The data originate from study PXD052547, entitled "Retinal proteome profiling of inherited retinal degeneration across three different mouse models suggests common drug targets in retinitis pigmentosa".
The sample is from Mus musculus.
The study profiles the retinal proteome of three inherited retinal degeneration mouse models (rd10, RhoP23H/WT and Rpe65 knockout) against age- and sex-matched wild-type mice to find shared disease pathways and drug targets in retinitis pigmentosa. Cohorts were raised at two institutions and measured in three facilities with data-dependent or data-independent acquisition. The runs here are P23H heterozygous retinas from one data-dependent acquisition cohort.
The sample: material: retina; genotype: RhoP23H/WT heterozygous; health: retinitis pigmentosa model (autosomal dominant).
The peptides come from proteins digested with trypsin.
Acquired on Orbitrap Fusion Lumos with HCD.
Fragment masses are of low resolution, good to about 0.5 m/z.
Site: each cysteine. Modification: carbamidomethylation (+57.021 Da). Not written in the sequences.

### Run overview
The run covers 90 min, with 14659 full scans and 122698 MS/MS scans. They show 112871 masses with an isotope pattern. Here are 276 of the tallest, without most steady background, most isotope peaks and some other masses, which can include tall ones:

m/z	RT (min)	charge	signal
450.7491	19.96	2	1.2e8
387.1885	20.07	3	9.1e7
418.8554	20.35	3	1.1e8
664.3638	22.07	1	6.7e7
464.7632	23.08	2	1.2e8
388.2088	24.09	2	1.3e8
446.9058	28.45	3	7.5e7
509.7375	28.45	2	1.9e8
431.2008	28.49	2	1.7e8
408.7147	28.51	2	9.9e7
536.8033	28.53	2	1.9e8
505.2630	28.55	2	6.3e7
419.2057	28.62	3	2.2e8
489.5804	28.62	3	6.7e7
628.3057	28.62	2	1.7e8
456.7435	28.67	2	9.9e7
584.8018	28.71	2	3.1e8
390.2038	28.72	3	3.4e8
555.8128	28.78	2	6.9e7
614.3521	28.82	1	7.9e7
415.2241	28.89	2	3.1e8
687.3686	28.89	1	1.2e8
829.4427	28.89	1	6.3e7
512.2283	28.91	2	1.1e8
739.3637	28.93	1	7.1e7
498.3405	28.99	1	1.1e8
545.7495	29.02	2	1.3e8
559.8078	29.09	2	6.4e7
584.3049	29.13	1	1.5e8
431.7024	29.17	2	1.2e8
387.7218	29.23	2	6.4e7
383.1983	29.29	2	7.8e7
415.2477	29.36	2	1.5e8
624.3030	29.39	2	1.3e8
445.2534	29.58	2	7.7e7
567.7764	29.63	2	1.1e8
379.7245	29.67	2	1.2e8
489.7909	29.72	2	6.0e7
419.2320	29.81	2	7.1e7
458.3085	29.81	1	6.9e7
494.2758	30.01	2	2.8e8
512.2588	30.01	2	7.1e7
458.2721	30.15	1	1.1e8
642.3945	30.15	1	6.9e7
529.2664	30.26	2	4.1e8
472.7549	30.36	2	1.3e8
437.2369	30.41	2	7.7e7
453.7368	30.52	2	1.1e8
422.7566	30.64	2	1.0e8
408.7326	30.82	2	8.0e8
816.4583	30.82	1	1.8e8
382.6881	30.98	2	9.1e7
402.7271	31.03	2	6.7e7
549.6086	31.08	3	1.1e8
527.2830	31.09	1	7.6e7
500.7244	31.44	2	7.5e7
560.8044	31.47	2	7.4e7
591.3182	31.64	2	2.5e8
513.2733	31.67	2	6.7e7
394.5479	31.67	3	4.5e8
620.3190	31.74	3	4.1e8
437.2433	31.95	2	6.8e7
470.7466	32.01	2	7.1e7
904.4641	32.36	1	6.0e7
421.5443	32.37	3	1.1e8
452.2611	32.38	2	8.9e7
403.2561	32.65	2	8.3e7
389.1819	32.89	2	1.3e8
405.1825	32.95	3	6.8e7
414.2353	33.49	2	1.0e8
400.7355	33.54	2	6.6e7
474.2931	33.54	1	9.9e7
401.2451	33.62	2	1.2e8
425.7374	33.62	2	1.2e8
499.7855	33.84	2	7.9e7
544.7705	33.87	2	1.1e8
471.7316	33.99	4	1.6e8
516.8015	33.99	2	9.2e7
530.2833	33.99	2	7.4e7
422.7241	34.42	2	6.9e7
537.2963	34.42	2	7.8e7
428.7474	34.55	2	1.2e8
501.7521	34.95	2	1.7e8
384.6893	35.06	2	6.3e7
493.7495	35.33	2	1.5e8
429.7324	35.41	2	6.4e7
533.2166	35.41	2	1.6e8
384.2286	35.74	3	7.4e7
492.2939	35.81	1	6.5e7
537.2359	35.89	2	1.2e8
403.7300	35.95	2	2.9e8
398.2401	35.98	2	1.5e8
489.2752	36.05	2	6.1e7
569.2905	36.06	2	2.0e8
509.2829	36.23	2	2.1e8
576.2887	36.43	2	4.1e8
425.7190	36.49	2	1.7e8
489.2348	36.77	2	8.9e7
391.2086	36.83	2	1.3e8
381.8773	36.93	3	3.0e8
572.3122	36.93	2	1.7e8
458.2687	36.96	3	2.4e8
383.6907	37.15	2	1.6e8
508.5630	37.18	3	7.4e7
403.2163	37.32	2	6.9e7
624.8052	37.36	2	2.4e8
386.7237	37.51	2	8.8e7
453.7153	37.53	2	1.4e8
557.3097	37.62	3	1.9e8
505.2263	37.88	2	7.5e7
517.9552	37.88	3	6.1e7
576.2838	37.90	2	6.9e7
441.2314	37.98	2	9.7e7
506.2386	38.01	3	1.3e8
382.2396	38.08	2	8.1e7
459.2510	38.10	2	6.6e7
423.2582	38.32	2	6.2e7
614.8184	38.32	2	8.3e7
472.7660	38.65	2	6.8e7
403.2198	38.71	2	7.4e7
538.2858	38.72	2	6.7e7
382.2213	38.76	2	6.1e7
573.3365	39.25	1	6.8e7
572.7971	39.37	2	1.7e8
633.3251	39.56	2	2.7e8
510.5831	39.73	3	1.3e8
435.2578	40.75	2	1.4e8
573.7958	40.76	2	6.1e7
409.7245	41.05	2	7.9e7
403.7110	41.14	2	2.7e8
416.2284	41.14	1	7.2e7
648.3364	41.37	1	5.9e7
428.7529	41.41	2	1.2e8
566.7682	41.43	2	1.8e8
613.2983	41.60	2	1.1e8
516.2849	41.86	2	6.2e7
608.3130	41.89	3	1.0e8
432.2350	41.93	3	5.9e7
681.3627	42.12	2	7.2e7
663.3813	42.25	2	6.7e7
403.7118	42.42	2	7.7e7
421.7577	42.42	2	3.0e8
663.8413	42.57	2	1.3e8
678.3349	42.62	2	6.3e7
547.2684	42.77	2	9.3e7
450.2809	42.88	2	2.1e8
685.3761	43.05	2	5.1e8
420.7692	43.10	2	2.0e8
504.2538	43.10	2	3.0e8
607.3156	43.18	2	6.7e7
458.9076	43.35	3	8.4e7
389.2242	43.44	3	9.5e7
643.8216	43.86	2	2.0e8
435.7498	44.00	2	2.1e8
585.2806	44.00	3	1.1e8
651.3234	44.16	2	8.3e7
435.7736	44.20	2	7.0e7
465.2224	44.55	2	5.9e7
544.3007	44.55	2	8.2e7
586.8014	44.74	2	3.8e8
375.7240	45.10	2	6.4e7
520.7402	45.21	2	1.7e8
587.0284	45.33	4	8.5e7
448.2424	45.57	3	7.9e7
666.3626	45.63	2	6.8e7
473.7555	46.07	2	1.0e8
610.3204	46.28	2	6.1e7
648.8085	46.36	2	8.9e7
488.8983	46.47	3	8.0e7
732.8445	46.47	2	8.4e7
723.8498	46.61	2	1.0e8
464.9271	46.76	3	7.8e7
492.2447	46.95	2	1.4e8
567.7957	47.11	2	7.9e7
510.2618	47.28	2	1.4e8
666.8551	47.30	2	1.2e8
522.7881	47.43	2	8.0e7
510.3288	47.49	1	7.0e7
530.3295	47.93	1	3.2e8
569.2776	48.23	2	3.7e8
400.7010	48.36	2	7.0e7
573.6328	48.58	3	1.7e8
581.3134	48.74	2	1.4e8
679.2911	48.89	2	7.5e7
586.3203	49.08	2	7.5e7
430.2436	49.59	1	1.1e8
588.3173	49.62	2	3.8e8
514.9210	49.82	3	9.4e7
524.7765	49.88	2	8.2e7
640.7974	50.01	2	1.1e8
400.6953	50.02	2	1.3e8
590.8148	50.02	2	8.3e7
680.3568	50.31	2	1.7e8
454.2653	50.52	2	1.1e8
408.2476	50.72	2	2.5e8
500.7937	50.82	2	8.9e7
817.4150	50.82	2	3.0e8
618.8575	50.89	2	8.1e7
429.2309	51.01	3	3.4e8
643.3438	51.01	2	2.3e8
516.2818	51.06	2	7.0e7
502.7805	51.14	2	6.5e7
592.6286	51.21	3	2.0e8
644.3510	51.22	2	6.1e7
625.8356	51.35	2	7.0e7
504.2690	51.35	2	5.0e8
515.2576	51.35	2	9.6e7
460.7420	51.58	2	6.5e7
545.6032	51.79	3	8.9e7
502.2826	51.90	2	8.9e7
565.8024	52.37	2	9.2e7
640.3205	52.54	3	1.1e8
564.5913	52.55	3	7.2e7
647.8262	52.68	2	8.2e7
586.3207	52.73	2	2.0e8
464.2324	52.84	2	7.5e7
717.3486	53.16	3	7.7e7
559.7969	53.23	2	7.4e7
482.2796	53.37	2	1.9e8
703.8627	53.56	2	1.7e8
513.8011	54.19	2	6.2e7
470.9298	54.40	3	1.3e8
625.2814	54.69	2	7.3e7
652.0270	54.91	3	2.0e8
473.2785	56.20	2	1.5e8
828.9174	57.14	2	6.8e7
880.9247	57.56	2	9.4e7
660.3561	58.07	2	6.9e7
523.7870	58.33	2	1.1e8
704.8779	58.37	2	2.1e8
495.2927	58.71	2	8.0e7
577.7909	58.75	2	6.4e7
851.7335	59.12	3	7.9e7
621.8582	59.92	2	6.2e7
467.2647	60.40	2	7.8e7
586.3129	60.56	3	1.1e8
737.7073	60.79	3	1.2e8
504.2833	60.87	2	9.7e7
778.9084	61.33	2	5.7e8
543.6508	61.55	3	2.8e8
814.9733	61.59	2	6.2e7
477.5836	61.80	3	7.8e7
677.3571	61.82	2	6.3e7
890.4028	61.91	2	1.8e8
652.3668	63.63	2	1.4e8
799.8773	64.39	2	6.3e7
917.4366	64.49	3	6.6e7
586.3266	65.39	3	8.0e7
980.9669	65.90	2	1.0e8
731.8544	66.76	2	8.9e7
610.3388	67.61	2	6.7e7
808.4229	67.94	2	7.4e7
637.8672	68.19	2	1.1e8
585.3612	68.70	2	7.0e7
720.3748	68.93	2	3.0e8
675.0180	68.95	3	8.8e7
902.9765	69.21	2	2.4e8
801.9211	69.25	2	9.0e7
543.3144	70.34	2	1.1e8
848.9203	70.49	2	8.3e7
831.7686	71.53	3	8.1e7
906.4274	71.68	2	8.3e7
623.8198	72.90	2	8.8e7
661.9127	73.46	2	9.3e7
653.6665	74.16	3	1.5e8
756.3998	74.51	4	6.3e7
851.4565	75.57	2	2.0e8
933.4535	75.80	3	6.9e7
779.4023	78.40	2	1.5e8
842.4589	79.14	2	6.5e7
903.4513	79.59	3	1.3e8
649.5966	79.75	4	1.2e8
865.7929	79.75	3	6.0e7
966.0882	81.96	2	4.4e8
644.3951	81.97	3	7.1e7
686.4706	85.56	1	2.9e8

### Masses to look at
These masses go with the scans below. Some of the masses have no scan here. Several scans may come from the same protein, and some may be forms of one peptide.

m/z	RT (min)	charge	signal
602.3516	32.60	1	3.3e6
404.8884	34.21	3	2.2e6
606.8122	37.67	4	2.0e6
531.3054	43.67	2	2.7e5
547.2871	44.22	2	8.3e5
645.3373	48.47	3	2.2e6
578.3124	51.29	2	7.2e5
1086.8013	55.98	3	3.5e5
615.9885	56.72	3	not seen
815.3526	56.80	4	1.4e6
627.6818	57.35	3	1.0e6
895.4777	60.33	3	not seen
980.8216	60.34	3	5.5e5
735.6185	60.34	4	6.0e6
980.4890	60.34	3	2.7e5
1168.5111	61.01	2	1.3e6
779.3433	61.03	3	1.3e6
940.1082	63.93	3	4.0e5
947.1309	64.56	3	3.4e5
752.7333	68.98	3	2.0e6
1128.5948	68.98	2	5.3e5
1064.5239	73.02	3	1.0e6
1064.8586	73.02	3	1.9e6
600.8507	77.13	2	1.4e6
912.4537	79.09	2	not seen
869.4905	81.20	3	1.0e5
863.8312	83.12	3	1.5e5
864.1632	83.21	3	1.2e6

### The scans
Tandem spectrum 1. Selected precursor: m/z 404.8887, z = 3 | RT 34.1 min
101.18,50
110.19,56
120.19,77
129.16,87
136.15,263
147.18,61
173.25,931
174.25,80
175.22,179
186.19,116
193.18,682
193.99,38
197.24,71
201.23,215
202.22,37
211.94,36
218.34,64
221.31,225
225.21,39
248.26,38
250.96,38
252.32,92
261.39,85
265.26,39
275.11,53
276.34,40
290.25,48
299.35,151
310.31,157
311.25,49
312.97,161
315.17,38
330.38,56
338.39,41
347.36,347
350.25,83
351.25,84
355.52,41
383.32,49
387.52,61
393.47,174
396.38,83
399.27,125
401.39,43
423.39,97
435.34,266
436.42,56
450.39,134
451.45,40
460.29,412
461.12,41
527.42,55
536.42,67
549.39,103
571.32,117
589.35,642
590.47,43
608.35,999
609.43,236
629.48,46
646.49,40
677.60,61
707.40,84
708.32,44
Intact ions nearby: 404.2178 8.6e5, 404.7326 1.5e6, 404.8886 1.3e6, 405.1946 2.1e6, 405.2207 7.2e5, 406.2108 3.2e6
Marked peaks: 435.34 -> y3, 136.15 -> immonium Y, 175.22 -> y1, 450.39 -> b5, 399.27 -> precursor-H2O 3+, 549.39 -> b6, 252.32 -> b3, 351.25 -> b4, 536.42 -> y4, 677.60 -> b7, 110.19 -> immonium H, 436.42 -> y3 iso1, 338.39 -> y2, 451.45 -> b5 iso1
Putative peptide: GGHVVVQTPYR [secure]
Protein: a variant or close relative of Vesicular glutamate transporter 1 (Slc17a7, Q3TXX4)

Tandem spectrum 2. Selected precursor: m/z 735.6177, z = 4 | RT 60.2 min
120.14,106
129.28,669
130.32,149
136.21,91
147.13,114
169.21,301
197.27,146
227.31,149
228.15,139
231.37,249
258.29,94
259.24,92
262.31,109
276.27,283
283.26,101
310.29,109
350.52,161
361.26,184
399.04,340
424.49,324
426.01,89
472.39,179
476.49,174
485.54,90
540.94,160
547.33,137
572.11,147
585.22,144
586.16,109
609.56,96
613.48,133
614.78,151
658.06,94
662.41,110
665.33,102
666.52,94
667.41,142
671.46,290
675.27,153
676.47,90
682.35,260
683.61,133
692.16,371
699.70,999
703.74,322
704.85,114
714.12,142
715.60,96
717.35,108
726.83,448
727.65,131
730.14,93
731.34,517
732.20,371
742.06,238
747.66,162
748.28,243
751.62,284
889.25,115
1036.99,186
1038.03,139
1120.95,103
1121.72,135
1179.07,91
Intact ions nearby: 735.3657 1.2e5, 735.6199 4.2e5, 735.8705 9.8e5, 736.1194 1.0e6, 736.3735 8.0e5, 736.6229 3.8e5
Marked peaks: 699.70 -> b6, 129.28 -> y1-H2O, 731.34 -> precursor-H2O 4+, 399.04 -> b7 2+, 424.49 -> y8 2+, 671.46 -> y12 2+ or a6, 751.62 -> y13 2+, 276.27 -> b2, 1036.99 -> y18 2+, 361.26 -> y3, 472.39 -> b4, 476.49 -> y4, 350.52 -> b6 2+, 675.27 -> y6, 547.33 -> y5, 147.13 -> y1, 262.31 -> y2, 120.14 -> immonium F, 715.60 -> y19 3+, 258.29 -> b2-H2O
Putative peptide: KFPVLNPATEEVICHVEEGDKADVDK [secure]
Protein: Aldehyde dehydrogenase 1A1 (Aldh1a1, P24549) (or a close relative)

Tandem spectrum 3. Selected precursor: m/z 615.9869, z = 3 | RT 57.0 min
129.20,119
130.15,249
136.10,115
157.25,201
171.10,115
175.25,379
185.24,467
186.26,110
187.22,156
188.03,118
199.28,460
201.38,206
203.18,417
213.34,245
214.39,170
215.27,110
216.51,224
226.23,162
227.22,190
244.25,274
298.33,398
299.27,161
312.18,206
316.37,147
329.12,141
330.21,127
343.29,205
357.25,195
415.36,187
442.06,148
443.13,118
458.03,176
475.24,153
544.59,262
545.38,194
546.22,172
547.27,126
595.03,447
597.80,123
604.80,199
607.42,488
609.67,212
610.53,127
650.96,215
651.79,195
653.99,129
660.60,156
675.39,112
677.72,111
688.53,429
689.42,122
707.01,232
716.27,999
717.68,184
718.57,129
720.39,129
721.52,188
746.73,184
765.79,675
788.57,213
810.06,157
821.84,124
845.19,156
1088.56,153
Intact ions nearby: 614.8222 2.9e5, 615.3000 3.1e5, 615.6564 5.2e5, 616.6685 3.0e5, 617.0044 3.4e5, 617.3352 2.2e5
Marked peaks: 716.27 -> y6 or y13 2+, 765.79 -> y14 2+, 185.24 -> b2-H2O, 203.18 -> b2, 298.33 -> b3-H2O, 175.25 -> y1, 650.96 -> b13 2+, 312.18 -> y2, 415.36 -> b4, 1088.56 -> y10, 475.24 -> y3, 316.37 -> b3, 136.10 -> immonium Y
Putative peptide: TTIVEN(deam)VGSVEGLAYHR [favoured]; TTIVENVGSVEGLAYHR picked at isotope +1 [outside chance]
Protein: Prolow-density lipoprotein receptor-related protein 1 (Lrp1, Q91ZX7)

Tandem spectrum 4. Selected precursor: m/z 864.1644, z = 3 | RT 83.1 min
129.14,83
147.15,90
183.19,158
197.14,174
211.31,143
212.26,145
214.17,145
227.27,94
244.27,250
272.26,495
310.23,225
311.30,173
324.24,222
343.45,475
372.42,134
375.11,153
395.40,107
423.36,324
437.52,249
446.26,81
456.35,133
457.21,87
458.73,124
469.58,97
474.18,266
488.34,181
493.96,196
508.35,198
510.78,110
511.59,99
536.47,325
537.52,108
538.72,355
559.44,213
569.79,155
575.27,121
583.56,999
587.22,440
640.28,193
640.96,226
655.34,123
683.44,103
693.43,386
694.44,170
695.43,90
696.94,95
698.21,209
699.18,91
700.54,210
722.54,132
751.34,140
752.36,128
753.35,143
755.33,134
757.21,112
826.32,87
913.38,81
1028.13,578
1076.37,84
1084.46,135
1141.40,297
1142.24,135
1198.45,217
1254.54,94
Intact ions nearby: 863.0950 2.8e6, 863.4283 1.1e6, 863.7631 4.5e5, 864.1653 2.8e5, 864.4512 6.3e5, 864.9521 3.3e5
Marked peaks: 536.47 -> b5, 423.36 -> b4, 244.27 -> y2, 310.23 -> b3, 508.35 -> y9 2+ or a5, 197.14 -> b2, 1084.46 -> y20 2+, 372.42 -> y3, 722.54 -> b14-H2O 2+, 537.52 -> b5 iso1, 147.15 -> y1, 129.14 -> y1-H2O
Putative peptide: VPLLLPNVSALESQIEMGNIVKPK picked at isotope +1 [uncertain]; VPLLLPN(deam)VSALESQIEMGNIVKPK [outside chance]; VPLLLPNVSALESQ(deam)IEMGNIVKPK [outside chance]
Protein: Reticulon-4 (Rtn4, Q99P72)

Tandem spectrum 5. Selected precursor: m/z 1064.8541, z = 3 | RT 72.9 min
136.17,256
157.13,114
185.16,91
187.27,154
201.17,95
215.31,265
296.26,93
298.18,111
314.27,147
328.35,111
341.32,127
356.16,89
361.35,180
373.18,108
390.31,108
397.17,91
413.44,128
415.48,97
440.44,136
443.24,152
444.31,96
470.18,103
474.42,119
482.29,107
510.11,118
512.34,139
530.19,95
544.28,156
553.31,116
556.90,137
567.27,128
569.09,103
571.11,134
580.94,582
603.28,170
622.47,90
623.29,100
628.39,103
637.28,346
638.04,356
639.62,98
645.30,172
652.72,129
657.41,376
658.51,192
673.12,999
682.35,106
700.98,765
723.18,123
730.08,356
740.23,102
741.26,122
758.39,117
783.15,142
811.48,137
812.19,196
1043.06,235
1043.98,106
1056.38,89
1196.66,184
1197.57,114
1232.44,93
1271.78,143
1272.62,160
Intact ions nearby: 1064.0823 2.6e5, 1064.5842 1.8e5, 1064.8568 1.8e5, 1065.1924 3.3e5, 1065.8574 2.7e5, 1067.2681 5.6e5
Marked peaks: 673.12 -> b13 2+, 580.94 -> b11 2+, 657.41 -> y12 2+, 637.28 -> y5, 136.17 -> immonium Y, 812.19 -> y15 2+, 1196.66 -> y22 2+, 443.24 -> b4, 314.27 -> b3, 571.11 -> b6, 553.31 -> b6-H2O, 157.13 -> a2, 373.18 -> y3-H2O, 482.29 -> b5-H2O, 682.35 -> b7-H2O, 296.26 -> b3-H2O, 185.16 -> b2, 1056.38 -> y9
Putative peptide: SPEEGAETPVYLALLPPDAEGPHGQFVQ(deam)DK [outside chance]; SPEEGAETPVYLALLPPDAEGPHGQ(deam)FVQDK [outside chance]; SPEEGAETPVYLALLPPDAEGPHGQFVQDK picked at isotope +1 [outside chance]
Protein: Carbonyl reductase [NADPH] 1 (Cbr1, P48758), if the peptide is right

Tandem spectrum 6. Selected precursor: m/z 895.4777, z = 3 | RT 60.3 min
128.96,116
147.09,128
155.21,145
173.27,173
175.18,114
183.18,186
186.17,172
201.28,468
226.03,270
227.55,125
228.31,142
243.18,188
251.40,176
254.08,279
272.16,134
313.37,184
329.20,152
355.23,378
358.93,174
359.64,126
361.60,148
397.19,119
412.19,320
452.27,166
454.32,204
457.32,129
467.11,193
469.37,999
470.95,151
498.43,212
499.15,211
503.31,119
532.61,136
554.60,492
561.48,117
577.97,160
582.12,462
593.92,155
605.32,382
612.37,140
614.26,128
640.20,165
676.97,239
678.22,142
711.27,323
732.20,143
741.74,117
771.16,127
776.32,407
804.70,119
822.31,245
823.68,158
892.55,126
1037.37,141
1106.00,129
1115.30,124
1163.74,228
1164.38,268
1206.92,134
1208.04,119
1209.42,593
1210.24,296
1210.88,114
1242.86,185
Marked peaks: 201.28 -> b2, 412.19 -> y7 2+, 676.97 -> b13-H2O 2+, 498.43 -> y4, 183.18 -> b2-H2O, 173.27 -> a2, 1037.37 -> b19 2+, 272.16 -> b3, 1206.92 -> y21 2+, 147.09 -> y1
Putative peptide: LSASPQEVGKPYLESFQPNLHITK picked at isotope +1 [uncertain]; LSASPQEVGKPYLESFQPN(deam)LHITK [outside chance]; LSASPQEVGKPYLESFQ(deam)PNLHITK [outside chance]; LSASPQ(deam)EVGKPYLESFQPNLHITK [outside chance]
Protein: Reticulon-4 (Rtn4, Q99P72), if the peptide is right

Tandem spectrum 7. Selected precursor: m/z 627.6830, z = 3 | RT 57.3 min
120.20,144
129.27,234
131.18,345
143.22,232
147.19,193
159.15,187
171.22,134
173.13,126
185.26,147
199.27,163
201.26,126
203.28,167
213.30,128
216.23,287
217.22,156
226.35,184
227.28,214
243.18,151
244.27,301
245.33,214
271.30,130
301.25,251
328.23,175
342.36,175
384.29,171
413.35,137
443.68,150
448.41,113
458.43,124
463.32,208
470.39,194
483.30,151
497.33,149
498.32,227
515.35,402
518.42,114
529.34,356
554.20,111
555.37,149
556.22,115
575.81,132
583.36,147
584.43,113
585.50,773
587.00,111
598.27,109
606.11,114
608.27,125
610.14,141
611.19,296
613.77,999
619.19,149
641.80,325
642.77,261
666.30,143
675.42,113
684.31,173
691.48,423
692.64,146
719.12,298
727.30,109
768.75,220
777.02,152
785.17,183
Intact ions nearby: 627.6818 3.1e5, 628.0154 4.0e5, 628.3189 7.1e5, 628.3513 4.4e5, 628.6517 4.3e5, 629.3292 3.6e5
Marked peaks: 585.50 -> y11 2+, 691.48 -> y13 2+, 529.34 -> y5, 131.18 -> a2, 641.80 -> y12 2+, 216.23 -> b3, 301.25 -> y3-H2O or a4, 470.39 -> y9 2+, 147.19 -> y1, 159.15 -> b2, 777.02 -> y14 2+, 666.30 -> y6
Putative peptide: SAGIK(carb)VIMVTGDHPITAK [probable]
Protein: Sodium/potassium-transporting ATPase subunit alpha-3 (Atp1a3, Q6PIC6) (or a close relative)

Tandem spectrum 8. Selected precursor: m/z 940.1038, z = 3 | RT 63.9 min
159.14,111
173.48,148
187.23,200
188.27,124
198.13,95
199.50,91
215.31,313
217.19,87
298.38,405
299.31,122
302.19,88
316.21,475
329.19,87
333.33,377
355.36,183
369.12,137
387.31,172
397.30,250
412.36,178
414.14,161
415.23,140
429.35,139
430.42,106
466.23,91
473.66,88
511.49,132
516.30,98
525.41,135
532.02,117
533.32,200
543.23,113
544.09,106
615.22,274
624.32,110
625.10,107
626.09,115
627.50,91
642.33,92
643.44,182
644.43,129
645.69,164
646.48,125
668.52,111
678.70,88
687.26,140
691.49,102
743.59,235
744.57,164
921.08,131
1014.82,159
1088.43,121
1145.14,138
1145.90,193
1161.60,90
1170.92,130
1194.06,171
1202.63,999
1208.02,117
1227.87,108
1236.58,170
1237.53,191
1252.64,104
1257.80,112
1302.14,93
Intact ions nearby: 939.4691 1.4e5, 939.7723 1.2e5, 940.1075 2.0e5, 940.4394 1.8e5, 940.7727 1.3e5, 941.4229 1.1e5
Marked peaks: 1202.63 -> y22 2+, 316.21 -> b3, 333.33 -> y2, 215.31 -> b2, 397.30 -> b4-H2O, 187.23 -> a2, 533.32 -> y4, 1145.90 -> y21 2+, 643.44 -> y12 2+, 387.31 -> a4, 1014.82 -> y19 2+, 1088.43 -> b10-H2O or y20 2+, 159.14 -> immonium W, 516.30 -> y4-NH3
Putative peptide: VDTVNN(deam)M(ox)ADELINSGHSDAATIAEWK [outside chance]; VDTVNNM(ox)ADELIN(deam)SGHSDAATIAEWK [outside chance]; VDTVN(deam)NM(ox)ADELINSGHSDAATIAEWK [outside chance]; VDTVNNM(ox)ADELINSGHSDAATIAEWK picked at isotope +1 [outside chance]
Protein: Spectrin beta chain, non-erythrocytic 1 (Sptbn1, Q62261), if the peptide is right

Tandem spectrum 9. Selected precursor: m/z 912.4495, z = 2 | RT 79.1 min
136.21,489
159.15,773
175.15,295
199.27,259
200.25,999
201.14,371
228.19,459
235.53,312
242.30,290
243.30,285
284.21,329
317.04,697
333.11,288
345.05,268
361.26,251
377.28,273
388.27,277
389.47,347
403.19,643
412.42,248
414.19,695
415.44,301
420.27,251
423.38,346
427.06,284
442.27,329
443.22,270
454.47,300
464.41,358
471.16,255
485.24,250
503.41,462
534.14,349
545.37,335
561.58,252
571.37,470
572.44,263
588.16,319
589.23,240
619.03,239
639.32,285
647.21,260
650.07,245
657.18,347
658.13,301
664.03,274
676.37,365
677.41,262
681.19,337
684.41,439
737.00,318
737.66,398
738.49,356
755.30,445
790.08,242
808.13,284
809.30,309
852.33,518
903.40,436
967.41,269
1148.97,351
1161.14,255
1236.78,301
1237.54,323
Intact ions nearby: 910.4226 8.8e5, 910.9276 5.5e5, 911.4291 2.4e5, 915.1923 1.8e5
Marked peaks: 571.37 -> b6-NH3, 503.41 -> y5, 737.66 -> y7, 389.47 -> b4, 588.16 -> b6, 1236.78 -> y12, 175.15 -> y1, 333.11 -> y3, 361.26 -> a4, 619.03 -> y12 2+
Putative peptide: GDTDQASN(deam)ILASFGLSAR [uncertain]; GDTDQASNILASFGLSAR picked at isotope +1 [outside chance]; GDTDQ(deam)ASNILASFGLSAR [outside chance]
Protein: Matrin-3 (Matr3, Q8K310)

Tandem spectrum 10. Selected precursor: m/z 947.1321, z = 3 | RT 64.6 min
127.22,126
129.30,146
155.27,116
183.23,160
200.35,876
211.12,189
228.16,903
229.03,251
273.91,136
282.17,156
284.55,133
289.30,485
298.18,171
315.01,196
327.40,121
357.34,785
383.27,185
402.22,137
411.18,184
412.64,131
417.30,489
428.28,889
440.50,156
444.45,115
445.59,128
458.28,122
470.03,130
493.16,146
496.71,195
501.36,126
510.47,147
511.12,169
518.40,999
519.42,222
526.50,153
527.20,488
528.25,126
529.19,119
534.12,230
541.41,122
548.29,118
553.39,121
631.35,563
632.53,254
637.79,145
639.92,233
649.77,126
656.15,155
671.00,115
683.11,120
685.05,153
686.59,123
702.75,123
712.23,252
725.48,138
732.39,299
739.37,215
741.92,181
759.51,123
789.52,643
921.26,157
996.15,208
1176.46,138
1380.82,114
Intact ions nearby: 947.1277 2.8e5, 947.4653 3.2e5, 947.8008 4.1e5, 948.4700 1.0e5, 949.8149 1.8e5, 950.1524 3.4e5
Marked peaks: 518.40 -> y4, 228.16 -> b2, 428.28 -> b4, 200.35 -> a2, 357.34 -> b3, 789.52 -> y7, 631.35 -> y5, 417.30 -> y3, 527.20 -> b5, 289.30 -> y2, 732.39 -> y6, 632.53 -> y5 iso1, 519.42 -> y4 iso1, 739.37 -> b7-H2O, 211.12 -> b2-NH3, 411.18 -> b4-NH3, 1176.46 -> y10, 501.36 -> y4-NH3, 528.25 -> b5 iso1
Putative peptide: NLEAVETLGSTSTICSDK(carb)TGTLTQNR [probable]
Protein: Sodium/potassium-transporting ATPase subunit alpha-3 (Atp1a3, Q6PIC6) (or a close relative)

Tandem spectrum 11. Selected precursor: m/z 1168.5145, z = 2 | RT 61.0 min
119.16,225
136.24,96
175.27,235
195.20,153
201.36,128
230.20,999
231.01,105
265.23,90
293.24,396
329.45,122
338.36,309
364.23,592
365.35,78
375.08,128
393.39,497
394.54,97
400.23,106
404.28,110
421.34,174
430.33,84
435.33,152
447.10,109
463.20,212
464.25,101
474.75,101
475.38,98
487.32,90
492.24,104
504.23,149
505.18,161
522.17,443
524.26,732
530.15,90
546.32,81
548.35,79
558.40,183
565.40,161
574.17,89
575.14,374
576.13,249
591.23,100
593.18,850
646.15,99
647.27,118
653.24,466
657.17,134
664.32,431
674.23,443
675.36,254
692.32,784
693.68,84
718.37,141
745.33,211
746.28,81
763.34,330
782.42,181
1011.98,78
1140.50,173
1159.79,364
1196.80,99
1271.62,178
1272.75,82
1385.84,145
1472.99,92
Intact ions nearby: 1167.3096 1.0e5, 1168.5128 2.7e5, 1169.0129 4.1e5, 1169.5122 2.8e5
Marked peaks: 230.20 -> b2, 593.18 -> b5, 692.32 -> b6, 524.26 -> y3, 393.39 -> b3, 653.24 -> y4, 522.17 -> b4, 674.23 -> b6-H2O, 664.32 -> a6, 575.14 -> b5-H2O, 1159.79 -> precursor-H2O 2+, 763.34 -> b7, 338.36 -> y2, 175.27 -> y1, 745.33 -> b7-H2O, 782.42 -> y5, 1271.62 -> y9, 1140.50 -> y8, 505.18 -> b4-NH3, 565.40 -> a5, 504.23 -> b4-H2O, 1385.84 -> y10, 375.08 -> b3-H2O, 1196.80 -> b11, 394.54 -> b3 iso1, 136.24 -> immonium Y, 1272.75 -> y9 iso1
Putative peptide: TQYEAVATSNMQETEEWYR [secure]
Protein: Glial fibrillary acidic protein (Gfap, P03995)

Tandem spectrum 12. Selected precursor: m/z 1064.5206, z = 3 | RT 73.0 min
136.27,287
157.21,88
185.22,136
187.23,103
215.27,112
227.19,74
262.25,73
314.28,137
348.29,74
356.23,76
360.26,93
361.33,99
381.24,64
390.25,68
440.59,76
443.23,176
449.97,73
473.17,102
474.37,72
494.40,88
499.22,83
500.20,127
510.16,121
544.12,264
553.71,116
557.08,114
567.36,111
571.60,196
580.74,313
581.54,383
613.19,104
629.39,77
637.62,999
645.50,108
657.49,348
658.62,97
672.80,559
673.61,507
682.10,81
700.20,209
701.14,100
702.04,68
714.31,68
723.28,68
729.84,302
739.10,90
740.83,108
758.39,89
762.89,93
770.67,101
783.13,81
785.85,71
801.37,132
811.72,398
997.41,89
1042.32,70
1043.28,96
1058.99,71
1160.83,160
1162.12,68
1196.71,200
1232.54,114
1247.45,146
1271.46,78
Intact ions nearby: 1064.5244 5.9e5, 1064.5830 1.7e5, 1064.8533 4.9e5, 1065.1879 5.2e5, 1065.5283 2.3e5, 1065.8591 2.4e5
Marked peaks: 637.62 -> b12 2+, 811.72 -> y15 2+, 136.27 -> immonium Y, 700.20 -> b7, 443.23 -> b4, 314.28 -> b3, 185.22 -> b2, 801.37 -> b8, 500.20 -> b5, 557.08 -> y10 2+, 701.14 -> b7 iso1, 762.89 -> y14 2+, 997.41 -> b10, 157.21 -> a2, 262.25 -> y2, 449.97 -> b9 2+, 785.85 -> b15 2+, 1058.99 -> precursor-H2O 3+, 714.31 -> y13 2+, 390.25 -> y3
Putative peptide: SPEEGAETPVYLALLPPDAEGPHGQFVQDK [secure]
Protein: Carbonyl reductase [NADPH] 1 (Cbr1, P48758)

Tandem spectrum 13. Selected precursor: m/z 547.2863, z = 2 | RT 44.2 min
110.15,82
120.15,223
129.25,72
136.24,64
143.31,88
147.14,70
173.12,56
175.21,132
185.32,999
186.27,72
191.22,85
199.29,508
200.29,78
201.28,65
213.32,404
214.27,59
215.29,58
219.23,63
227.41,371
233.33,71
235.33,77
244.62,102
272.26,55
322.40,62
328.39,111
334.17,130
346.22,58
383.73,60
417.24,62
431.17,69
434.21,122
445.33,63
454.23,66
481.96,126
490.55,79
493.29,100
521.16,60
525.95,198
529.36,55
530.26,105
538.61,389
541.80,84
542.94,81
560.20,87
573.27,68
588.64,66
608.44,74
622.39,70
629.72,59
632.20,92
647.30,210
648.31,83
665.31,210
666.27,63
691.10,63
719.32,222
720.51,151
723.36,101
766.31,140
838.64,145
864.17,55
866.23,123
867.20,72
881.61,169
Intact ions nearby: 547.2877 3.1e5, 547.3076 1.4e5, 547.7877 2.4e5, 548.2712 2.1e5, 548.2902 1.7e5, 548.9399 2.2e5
Marked peaks: 185.32 -> a2, 213.32 -> b2, 538.61 -> precursor-H2O 2+, 120.15 -> immonium F, 665.31 -> y5, 881.61 -> y7, 766.31 -> y6, 175.21 -> y1, 328.39 -> b3, 493.29 -> y3, 608.44 -> y4, 666.27 -> y5 iso1, 322.40 -> y2, 383.73 -> y6 2+
Putative peptide: LVDTGDK(carb)FR [probable]
Protein: Spectrin beta chain, non-erythrocytic 1 (Sptbn1, Q62261)

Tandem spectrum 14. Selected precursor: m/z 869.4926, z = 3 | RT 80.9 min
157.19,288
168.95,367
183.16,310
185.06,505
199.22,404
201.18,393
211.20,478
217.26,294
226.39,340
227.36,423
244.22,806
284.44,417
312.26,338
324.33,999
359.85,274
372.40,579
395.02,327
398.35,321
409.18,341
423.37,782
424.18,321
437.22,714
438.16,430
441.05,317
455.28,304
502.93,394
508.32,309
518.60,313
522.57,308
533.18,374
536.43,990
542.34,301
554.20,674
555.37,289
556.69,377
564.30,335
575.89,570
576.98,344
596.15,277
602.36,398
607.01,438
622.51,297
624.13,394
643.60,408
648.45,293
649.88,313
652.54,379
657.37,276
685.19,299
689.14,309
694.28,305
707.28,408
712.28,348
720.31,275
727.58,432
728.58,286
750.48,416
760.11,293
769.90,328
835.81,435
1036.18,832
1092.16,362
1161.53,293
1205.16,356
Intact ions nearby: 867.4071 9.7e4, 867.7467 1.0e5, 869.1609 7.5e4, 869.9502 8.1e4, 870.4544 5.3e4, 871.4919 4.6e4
Marked peaks: none made
Putative peptide: no confident match

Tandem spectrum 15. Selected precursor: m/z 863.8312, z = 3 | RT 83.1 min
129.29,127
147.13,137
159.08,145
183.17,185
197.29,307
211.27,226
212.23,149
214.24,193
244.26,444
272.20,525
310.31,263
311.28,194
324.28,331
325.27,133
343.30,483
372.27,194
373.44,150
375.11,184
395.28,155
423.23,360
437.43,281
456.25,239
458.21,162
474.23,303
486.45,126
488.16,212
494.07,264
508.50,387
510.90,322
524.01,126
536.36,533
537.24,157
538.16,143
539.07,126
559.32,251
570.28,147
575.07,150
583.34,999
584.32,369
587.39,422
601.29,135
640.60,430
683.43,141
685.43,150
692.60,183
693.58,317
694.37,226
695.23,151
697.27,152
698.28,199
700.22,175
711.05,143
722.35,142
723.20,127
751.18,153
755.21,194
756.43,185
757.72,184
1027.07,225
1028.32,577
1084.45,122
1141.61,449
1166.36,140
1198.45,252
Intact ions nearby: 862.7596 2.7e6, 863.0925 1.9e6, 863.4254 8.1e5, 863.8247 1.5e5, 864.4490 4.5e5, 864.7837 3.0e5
Marked peaks: 536.36 -> b5, 244.26 -> y2, 508.50 -> y9 2+ or a5, 423.23 -> b4, 197.29 -> b2, 310.31 -> b3, 698.28 -> y6, 372.27 -> y3, 537.24 -> b5 iso1, 147.13 -> y1, 1084.45 -> y20 2+
Putative peptide: VPLLLPNVSALESQIEMGNIVKPK [probable]
Protein: Reticulon-4 (Rtn4, Q99P72)

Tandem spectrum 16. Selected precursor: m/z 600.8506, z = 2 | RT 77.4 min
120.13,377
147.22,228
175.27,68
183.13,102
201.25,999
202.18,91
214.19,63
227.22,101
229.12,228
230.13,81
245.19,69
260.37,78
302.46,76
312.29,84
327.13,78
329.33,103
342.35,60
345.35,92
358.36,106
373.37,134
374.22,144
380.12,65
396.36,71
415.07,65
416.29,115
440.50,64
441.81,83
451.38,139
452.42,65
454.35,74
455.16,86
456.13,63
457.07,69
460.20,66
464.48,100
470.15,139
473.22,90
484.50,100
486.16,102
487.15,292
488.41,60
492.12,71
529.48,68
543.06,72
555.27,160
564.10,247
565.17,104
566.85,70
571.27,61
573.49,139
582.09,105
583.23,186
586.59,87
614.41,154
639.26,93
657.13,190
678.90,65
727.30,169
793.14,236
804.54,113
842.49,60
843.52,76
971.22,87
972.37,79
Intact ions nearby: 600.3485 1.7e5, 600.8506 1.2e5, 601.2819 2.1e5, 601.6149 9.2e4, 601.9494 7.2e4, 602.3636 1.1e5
Marked peaks: none made
Putative peptide: not identified

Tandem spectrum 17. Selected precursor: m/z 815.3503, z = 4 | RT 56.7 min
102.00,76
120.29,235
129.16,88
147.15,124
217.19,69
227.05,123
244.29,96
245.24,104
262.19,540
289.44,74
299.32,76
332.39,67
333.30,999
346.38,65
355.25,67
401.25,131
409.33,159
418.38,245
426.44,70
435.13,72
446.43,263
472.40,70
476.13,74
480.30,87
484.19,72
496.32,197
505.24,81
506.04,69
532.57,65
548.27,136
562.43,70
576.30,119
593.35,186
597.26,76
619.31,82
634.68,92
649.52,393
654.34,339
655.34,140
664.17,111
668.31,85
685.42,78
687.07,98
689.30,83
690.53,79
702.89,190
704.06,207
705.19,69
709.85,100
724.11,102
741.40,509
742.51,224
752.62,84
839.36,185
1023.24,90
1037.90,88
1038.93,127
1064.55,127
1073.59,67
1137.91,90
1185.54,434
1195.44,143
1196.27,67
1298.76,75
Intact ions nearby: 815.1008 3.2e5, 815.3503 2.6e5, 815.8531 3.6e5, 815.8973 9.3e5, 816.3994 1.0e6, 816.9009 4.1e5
Marked peaks: 262.19 -> y2, 741.40 -> y7, 654.34 -> y6, 742.51 -> y7 iso1, 496.32 -> y4, 409.33 -> y3, 1195.44 -> b20 2+, 655.34 -> y6 iso1, 147.15 -> y1, 245.24 -> y2-NH3, 1137.91 -> b19 2+, 129.16 -> y1-H2O, 1037.90 -> b27 3+, 689.30 -> b11 2+, 597.26 -> y5, 299.32 -> y5 2+, 332.39 -> b3
Putative peptide: MTVAHM(ox)WFDNQIHEADTTEDQSGTSFDK picked at isotope +1 [uncertain]; MTVAHM(ox)WFDN(deam)QIHEADTTEDQSGTSFDK [outside chance]; MTVAHM(ox)WFDNQ(deam)IHEADTTEDQSGTSFDK [outside chance]; M(ox)TVAHMWFDNQ(deam)IHEADTTEDQSGTSFDK [outside chance]
Protein: Sodium/potassium-transporting ATPase subunit alpha-3 (Atp1a3, Q6PIC6)

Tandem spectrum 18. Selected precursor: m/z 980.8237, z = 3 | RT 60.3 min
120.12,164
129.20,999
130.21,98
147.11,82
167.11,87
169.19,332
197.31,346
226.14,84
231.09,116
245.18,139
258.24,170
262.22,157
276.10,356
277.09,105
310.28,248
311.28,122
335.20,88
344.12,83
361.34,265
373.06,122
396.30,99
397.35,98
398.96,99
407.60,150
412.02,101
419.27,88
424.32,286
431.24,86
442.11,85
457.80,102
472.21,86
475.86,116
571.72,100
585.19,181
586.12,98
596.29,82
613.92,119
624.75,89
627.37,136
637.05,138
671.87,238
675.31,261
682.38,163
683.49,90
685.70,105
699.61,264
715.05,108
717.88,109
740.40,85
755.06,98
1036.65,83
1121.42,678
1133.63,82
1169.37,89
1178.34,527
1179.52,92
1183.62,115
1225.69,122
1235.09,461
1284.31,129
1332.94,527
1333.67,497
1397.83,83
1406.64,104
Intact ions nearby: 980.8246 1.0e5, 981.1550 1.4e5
Marked peaks: 129.20 -> y1-H2O, 1121.42 -> y20 2+, 1178.34 -> y21 2+, 1332.94 -> y24 2+, 276.10 -> b2, 424.32 -> y8 2+, 361.34 -> y3, 699.61 -> b6, 675.31 -> y6, 585.19 -> b5, 258.24 -> b2-H2O, 120.12 -> immonium F, 682.38 -> b6-NH3, 262.22 -> y2, 245.18 -> y2-NH3, 1284.31 -> y23 2+, 1225.69 -> y22-H2O 2+, 373.06 -> b3, 613.92 -> b11 2+, 1406.64 -> y25 2+, 398.96 -> b7 2+, 683.49 -> b6-NH3 iso1, 472.21 -> b4, 344.12 -> y3-NH3, 147.11 -> y1
Putative peptide: KFPVLNPATEEVICHVEEGDKADVDK picked at isotope +1 [uncertain]
Protein: Aldehyde dehydrogenase 1A1 (Aldh1a1, P24549) (or a close relative), if the peptide is right

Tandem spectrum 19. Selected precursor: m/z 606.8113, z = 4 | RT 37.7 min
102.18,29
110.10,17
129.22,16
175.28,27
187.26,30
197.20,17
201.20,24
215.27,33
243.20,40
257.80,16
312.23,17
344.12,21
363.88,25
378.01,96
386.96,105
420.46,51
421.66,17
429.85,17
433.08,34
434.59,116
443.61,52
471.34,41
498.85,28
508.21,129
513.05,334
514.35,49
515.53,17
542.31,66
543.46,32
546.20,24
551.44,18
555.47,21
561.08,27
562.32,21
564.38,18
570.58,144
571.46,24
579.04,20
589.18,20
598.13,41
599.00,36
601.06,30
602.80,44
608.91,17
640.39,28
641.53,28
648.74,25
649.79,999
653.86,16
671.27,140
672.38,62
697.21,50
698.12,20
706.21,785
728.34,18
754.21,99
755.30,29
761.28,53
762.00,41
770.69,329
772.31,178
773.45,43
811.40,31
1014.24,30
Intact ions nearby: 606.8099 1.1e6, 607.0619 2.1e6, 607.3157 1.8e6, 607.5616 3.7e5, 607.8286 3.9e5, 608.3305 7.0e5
Marked peaks: 649.79 -> y12 2+, 706.21 -> y13 2+, 513.05 -> y9 2+, 770.69 -> y14 2+, 772.31 -> b7, 570.58 -> y10 2+, 671.27 -> b6, 508.21 -> b9 2+ or y14-H2O 3+, 386.96 -> b7 2+, 754.21 -> b7-H2O, 378.01 -> b7-H2O 2+, 542.31 -> b5, 672.38 -> b6 iso1, 773.45 -> b7 iso1, 471.34 -> b4, 543.46 -> b5 iso1, 811.40 -> y7, 175.28 -> y1
Putative peptide: RQEGAETLELSADGRPVTTHTR [secure]
Protein: Vesicular glutamate transporter 1 (Slc17a7, Q3TXX4)

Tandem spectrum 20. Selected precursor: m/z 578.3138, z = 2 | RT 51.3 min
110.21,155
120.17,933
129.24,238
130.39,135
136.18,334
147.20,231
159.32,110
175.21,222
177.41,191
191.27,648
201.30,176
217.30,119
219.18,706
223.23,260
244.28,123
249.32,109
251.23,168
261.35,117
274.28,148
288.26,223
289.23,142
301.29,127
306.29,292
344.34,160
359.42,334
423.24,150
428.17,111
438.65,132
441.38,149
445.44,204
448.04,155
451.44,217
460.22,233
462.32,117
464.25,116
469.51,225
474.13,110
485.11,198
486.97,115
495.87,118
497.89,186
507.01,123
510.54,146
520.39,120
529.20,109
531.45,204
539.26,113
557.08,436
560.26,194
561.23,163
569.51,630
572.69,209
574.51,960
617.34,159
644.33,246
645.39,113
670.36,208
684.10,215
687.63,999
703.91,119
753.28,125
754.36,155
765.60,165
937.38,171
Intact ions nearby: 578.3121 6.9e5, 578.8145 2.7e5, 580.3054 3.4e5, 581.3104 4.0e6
Marked peaks: 687.63 -> y5, 574.51 -> y4, 219.18 -> b2, 191.27 -> a2, 569.51 -> precursor-H2O 2+, 136.18 -> immonium Y, 306.29 -> b3, 469.51 -> y7 2+ or b4, 288.26 -> b3-H2O, 175.21 -> y1, 445.44 -> y3, 201.30 -> b2-H2O, 344.34 -> y5 2+, 274.28 -> y2
Putative peptide: FASYIEK(carb)VR [probable]
Protein: Glial fibrillary acidic protein (Gfap, P03995)

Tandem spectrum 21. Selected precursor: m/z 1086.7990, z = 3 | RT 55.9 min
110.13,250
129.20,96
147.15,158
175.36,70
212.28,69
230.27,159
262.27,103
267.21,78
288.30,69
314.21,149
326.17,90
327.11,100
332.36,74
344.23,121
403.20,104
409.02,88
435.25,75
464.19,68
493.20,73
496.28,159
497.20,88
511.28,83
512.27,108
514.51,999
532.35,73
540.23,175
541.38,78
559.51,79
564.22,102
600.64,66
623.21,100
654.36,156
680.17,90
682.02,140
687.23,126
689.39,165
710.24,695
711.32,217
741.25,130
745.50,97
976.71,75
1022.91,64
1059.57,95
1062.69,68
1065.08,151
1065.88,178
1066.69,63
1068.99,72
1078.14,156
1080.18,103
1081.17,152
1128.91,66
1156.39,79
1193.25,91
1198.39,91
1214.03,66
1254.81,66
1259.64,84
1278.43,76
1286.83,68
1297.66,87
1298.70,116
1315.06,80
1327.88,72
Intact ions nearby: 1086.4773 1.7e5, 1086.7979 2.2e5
Marked peaks: 110.13 -> immonium H, 540.23 -> b5, 689.39 -> b11 2+, 496.28 -> y4, 147.15 -> y1, 654.36 -> y6, 314.21 -> b3-H2O, 682.02 -> b17 3+, 741.25 -> y7, 687.23 -> b6, 344.23 -> b6 2+, 512.27 -> a5, 403.20 -> b4, 262.27 -> y2, 129.20 -> y1-H2O, 1193.25 -> y21 2+, 1297.66 -> y12-H2O, 541.38 -> b5 iso1, 435.25 -> y8 2+, 332.36 -> b3, 1022.91 -> b17 2+
Putative peptide: MTVAHM(ox)WFDNQIHEADTTEDQSGTSFDK picked at isotope +1 [outside chance]; MTVAHM(ox)WFDN(deam)QIHEADTTEDQSGTSFDK [outside chance]; MTVAHM(ox)WFDNQ(deam)IHEADTTEDQSGTSFDK [outside chance]; MTVAHM(ox)WFDNQIHEADTTEDQ(deam)SGTSFDK [outside chance]
Protein: Sodium/potassium-transporting ATPase subunit alpha-3 (Atp1a3, Q6PIC6), if the peptide is right

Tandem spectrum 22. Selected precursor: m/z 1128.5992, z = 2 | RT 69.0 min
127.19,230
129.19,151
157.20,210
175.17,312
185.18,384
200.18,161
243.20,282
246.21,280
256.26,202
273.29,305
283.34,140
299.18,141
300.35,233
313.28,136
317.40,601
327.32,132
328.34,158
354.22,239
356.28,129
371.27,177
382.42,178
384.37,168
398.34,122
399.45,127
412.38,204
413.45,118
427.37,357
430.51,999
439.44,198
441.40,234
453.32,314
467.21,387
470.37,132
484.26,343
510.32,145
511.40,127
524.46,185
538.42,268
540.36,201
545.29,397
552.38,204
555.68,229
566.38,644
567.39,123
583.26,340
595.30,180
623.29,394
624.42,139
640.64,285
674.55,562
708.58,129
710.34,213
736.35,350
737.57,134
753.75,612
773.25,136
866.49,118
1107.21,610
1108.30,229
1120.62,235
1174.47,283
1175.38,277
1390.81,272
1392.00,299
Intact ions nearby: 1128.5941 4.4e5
Marked peaks: 430.51 -> y4, 566.38 -> b6-NH3, 753.75 -> b8, 317.40 -> y3, 674.55 -> y6, 545.29 -> y5, 623.29 -> b7-NH3, 467.21 -> b5-NH3, 185.18 -> b2, 427.37 -> b4, 484.26 -> b5, 583.26 -> b6, 175.17 -> y1, 640.64 -> b7, 1174.47 -> y11, 246.21 -> y2, 1390.81 -> y13, 157.20 -> a2 or y1-H2O, 412.38 -> y4-H2O, 256.26 -> b3, 299.18 -> y3-H2O, 624.42 -> b7-NH3 iso1, 773.25 -> y7, 399.45 -> a4, 567.39 -> b6-NH3 iso1, 866.49 -> b9
Putative peptide: AIAK(carb)GVGIISEGNETVEDIAAR [probable]
Protein: Sodium/potassium-transporting ATPase subunit alpha-3 (Atp1a3, Q6PIC6) (or a close relative)

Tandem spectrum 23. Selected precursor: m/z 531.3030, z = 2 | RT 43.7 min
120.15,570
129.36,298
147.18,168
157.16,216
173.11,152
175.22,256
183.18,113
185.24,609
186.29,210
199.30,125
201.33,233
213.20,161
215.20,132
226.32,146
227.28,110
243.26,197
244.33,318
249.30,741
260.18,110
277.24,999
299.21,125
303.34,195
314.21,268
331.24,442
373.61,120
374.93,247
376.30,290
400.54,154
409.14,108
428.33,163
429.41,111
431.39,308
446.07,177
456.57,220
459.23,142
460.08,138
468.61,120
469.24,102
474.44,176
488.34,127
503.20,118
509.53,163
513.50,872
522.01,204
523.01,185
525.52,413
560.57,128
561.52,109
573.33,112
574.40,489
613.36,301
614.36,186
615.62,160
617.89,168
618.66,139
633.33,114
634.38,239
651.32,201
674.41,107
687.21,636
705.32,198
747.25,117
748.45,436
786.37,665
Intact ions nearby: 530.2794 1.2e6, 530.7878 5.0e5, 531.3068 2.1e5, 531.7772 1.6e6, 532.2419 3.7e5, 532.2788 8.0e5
Marked peaks: 185.24 -> b2, 574.40 -> b5, 748.45 -> y6, 431.39 -> y3, 613.36 -> b6-H2O, 314.21 -> b3, 374.93 -> y6 2+, 157.16 -> a2, 651.32 -> y5, 243.26 -> y2-NH3, 147.18 -> y1, 488.34 -> y4, 260.18 -> y2
Putative peptide: LAEPYGK(carb)IK [probable]
Protein: Matrin-3 (Matr3, Q8K310)

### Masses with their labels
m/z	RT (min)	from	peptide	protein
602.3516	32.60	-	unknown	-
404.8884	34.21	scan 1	GGHVVVQTPYR	a variant or close relative of Slc17a7
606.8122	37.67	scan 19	RQEGAETLELSADGRPVTTHTR	Slc17a7
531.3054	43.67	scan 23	LAEPYGK(carb)IK	Matr3
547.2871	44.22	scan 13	LVDTGDK(carb)FR	Sptbn1
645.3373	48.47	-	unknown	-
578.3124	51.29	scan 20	FASYIEK(carb)VR	Gfap
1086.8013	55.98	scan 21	MTVAHM(ox)WFDNQIHEADTTEDQSGTSFDK picked at isotope +1 (only a guess)	Atp1a3, if the peptide is right
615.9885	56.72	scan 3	TTIVEN(deam)VGSVEGLAYHR (modification uncertain)	Lrp1
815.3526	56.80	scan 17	MTVAHM(ox)WFDNQIHEADTTEDQSGTSFDK picked at isotope +1 (modification uncertain)	Atp1a3
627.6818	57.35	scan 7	SAGIK(carb)VIMVTGDHPITAK	Atp1a3 (or a close relative)
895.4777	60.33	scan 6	LSASPQEVGKPYLESFQPNLHITK picked at isotope +1 (uncertain)	Rtn4, if the peptide is right
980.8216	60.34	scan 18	KFPVLNPATEEVICHVEEGDKADVDK picked at isotope +1 (only a guess)	Aldh1a1 (or a close relative), if the peptide is right
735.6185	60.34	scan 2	KFPVLNPATEEVICHVEEGDKADVDK	Aldh1a1 (or a close relative)
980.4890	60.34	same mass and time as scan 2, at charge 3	KFPVLNPATEEVICHVEEGDKADVDK	Aldh1a1 (or a close relative)
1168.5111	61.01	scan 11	TQYEAVATSNMQETEEWYR	Gfap
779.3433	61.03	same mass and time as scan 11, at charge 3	TQYEAVATSNMQETEEWYR	Gfap
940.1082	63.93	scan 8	VDTVNN(deam)M(ox)ADELINSGHSDAATIAEWK (only a guess)	Sptbn1, if the peptide is right
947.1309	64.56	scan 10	NLEAVETLGSTSTICSDK(carb)TGTLTQNR	Atp1a3 (or a close relative)
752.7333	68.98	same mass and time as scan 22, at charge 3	AIAK(carb)GVGIISEGNETVEDIAAR	Atp1a3 (or a close relative)
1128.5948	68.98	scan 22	AIAK(carb)GVGIISEGNETVEDIAAR	Atp1a3 (or a close relative)
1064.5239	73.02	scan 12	SPEEGAETPVYLALLPPDAEGPHGQFVQDK	Cbr1
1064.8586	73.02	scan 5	SPEEGAETPVYLALLPPDAEGPHGQFVQ(deam)DK (only a guess)	Cbr1, if the peptide is right
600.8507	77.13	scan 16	unknown	-
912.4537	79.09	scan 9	GDTDQASN(deam)ILASFGLSAR (modification uncertain)	Matr3
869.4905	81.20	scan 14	unknown	-
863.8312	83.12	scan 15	VPLLLPNVSALESQIEMGNIVKPK	Rtn4
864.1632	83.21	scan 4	VPLLLPNVSALESQIEMGNIVKPK picked at isotope +1 (modification uncertain)	Rtn4

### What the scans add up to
- Scans 1 and 19: 2 peptides of Vesicular glutamate transporter 1 (Slc17a7, Q3TXX4) or of its close relatives.
- Scans 7, 10, 17 and 22: 4 peptides of Sodium/potassium-transporting ATPase subunit alpha-3 (Atp1a3, Q6PIC6). These scans cover residues 350-403 and 598-637 of its 1013 residues. 3 of the peptides could also come from a close relative. Scan 21 may belong here too.
- Scans 9 and 23: 2 peptides of Matrin-3 (Matr3, Q8K310). These scans cover residues 103-120 and 516-524 of its 846 residues.
- Scans 11 and 20: 2 peptides of Glial fibrillary acidic protein (Gfap, P03995). These scans cover residues 77-85 and 237-255 of its 430 residues.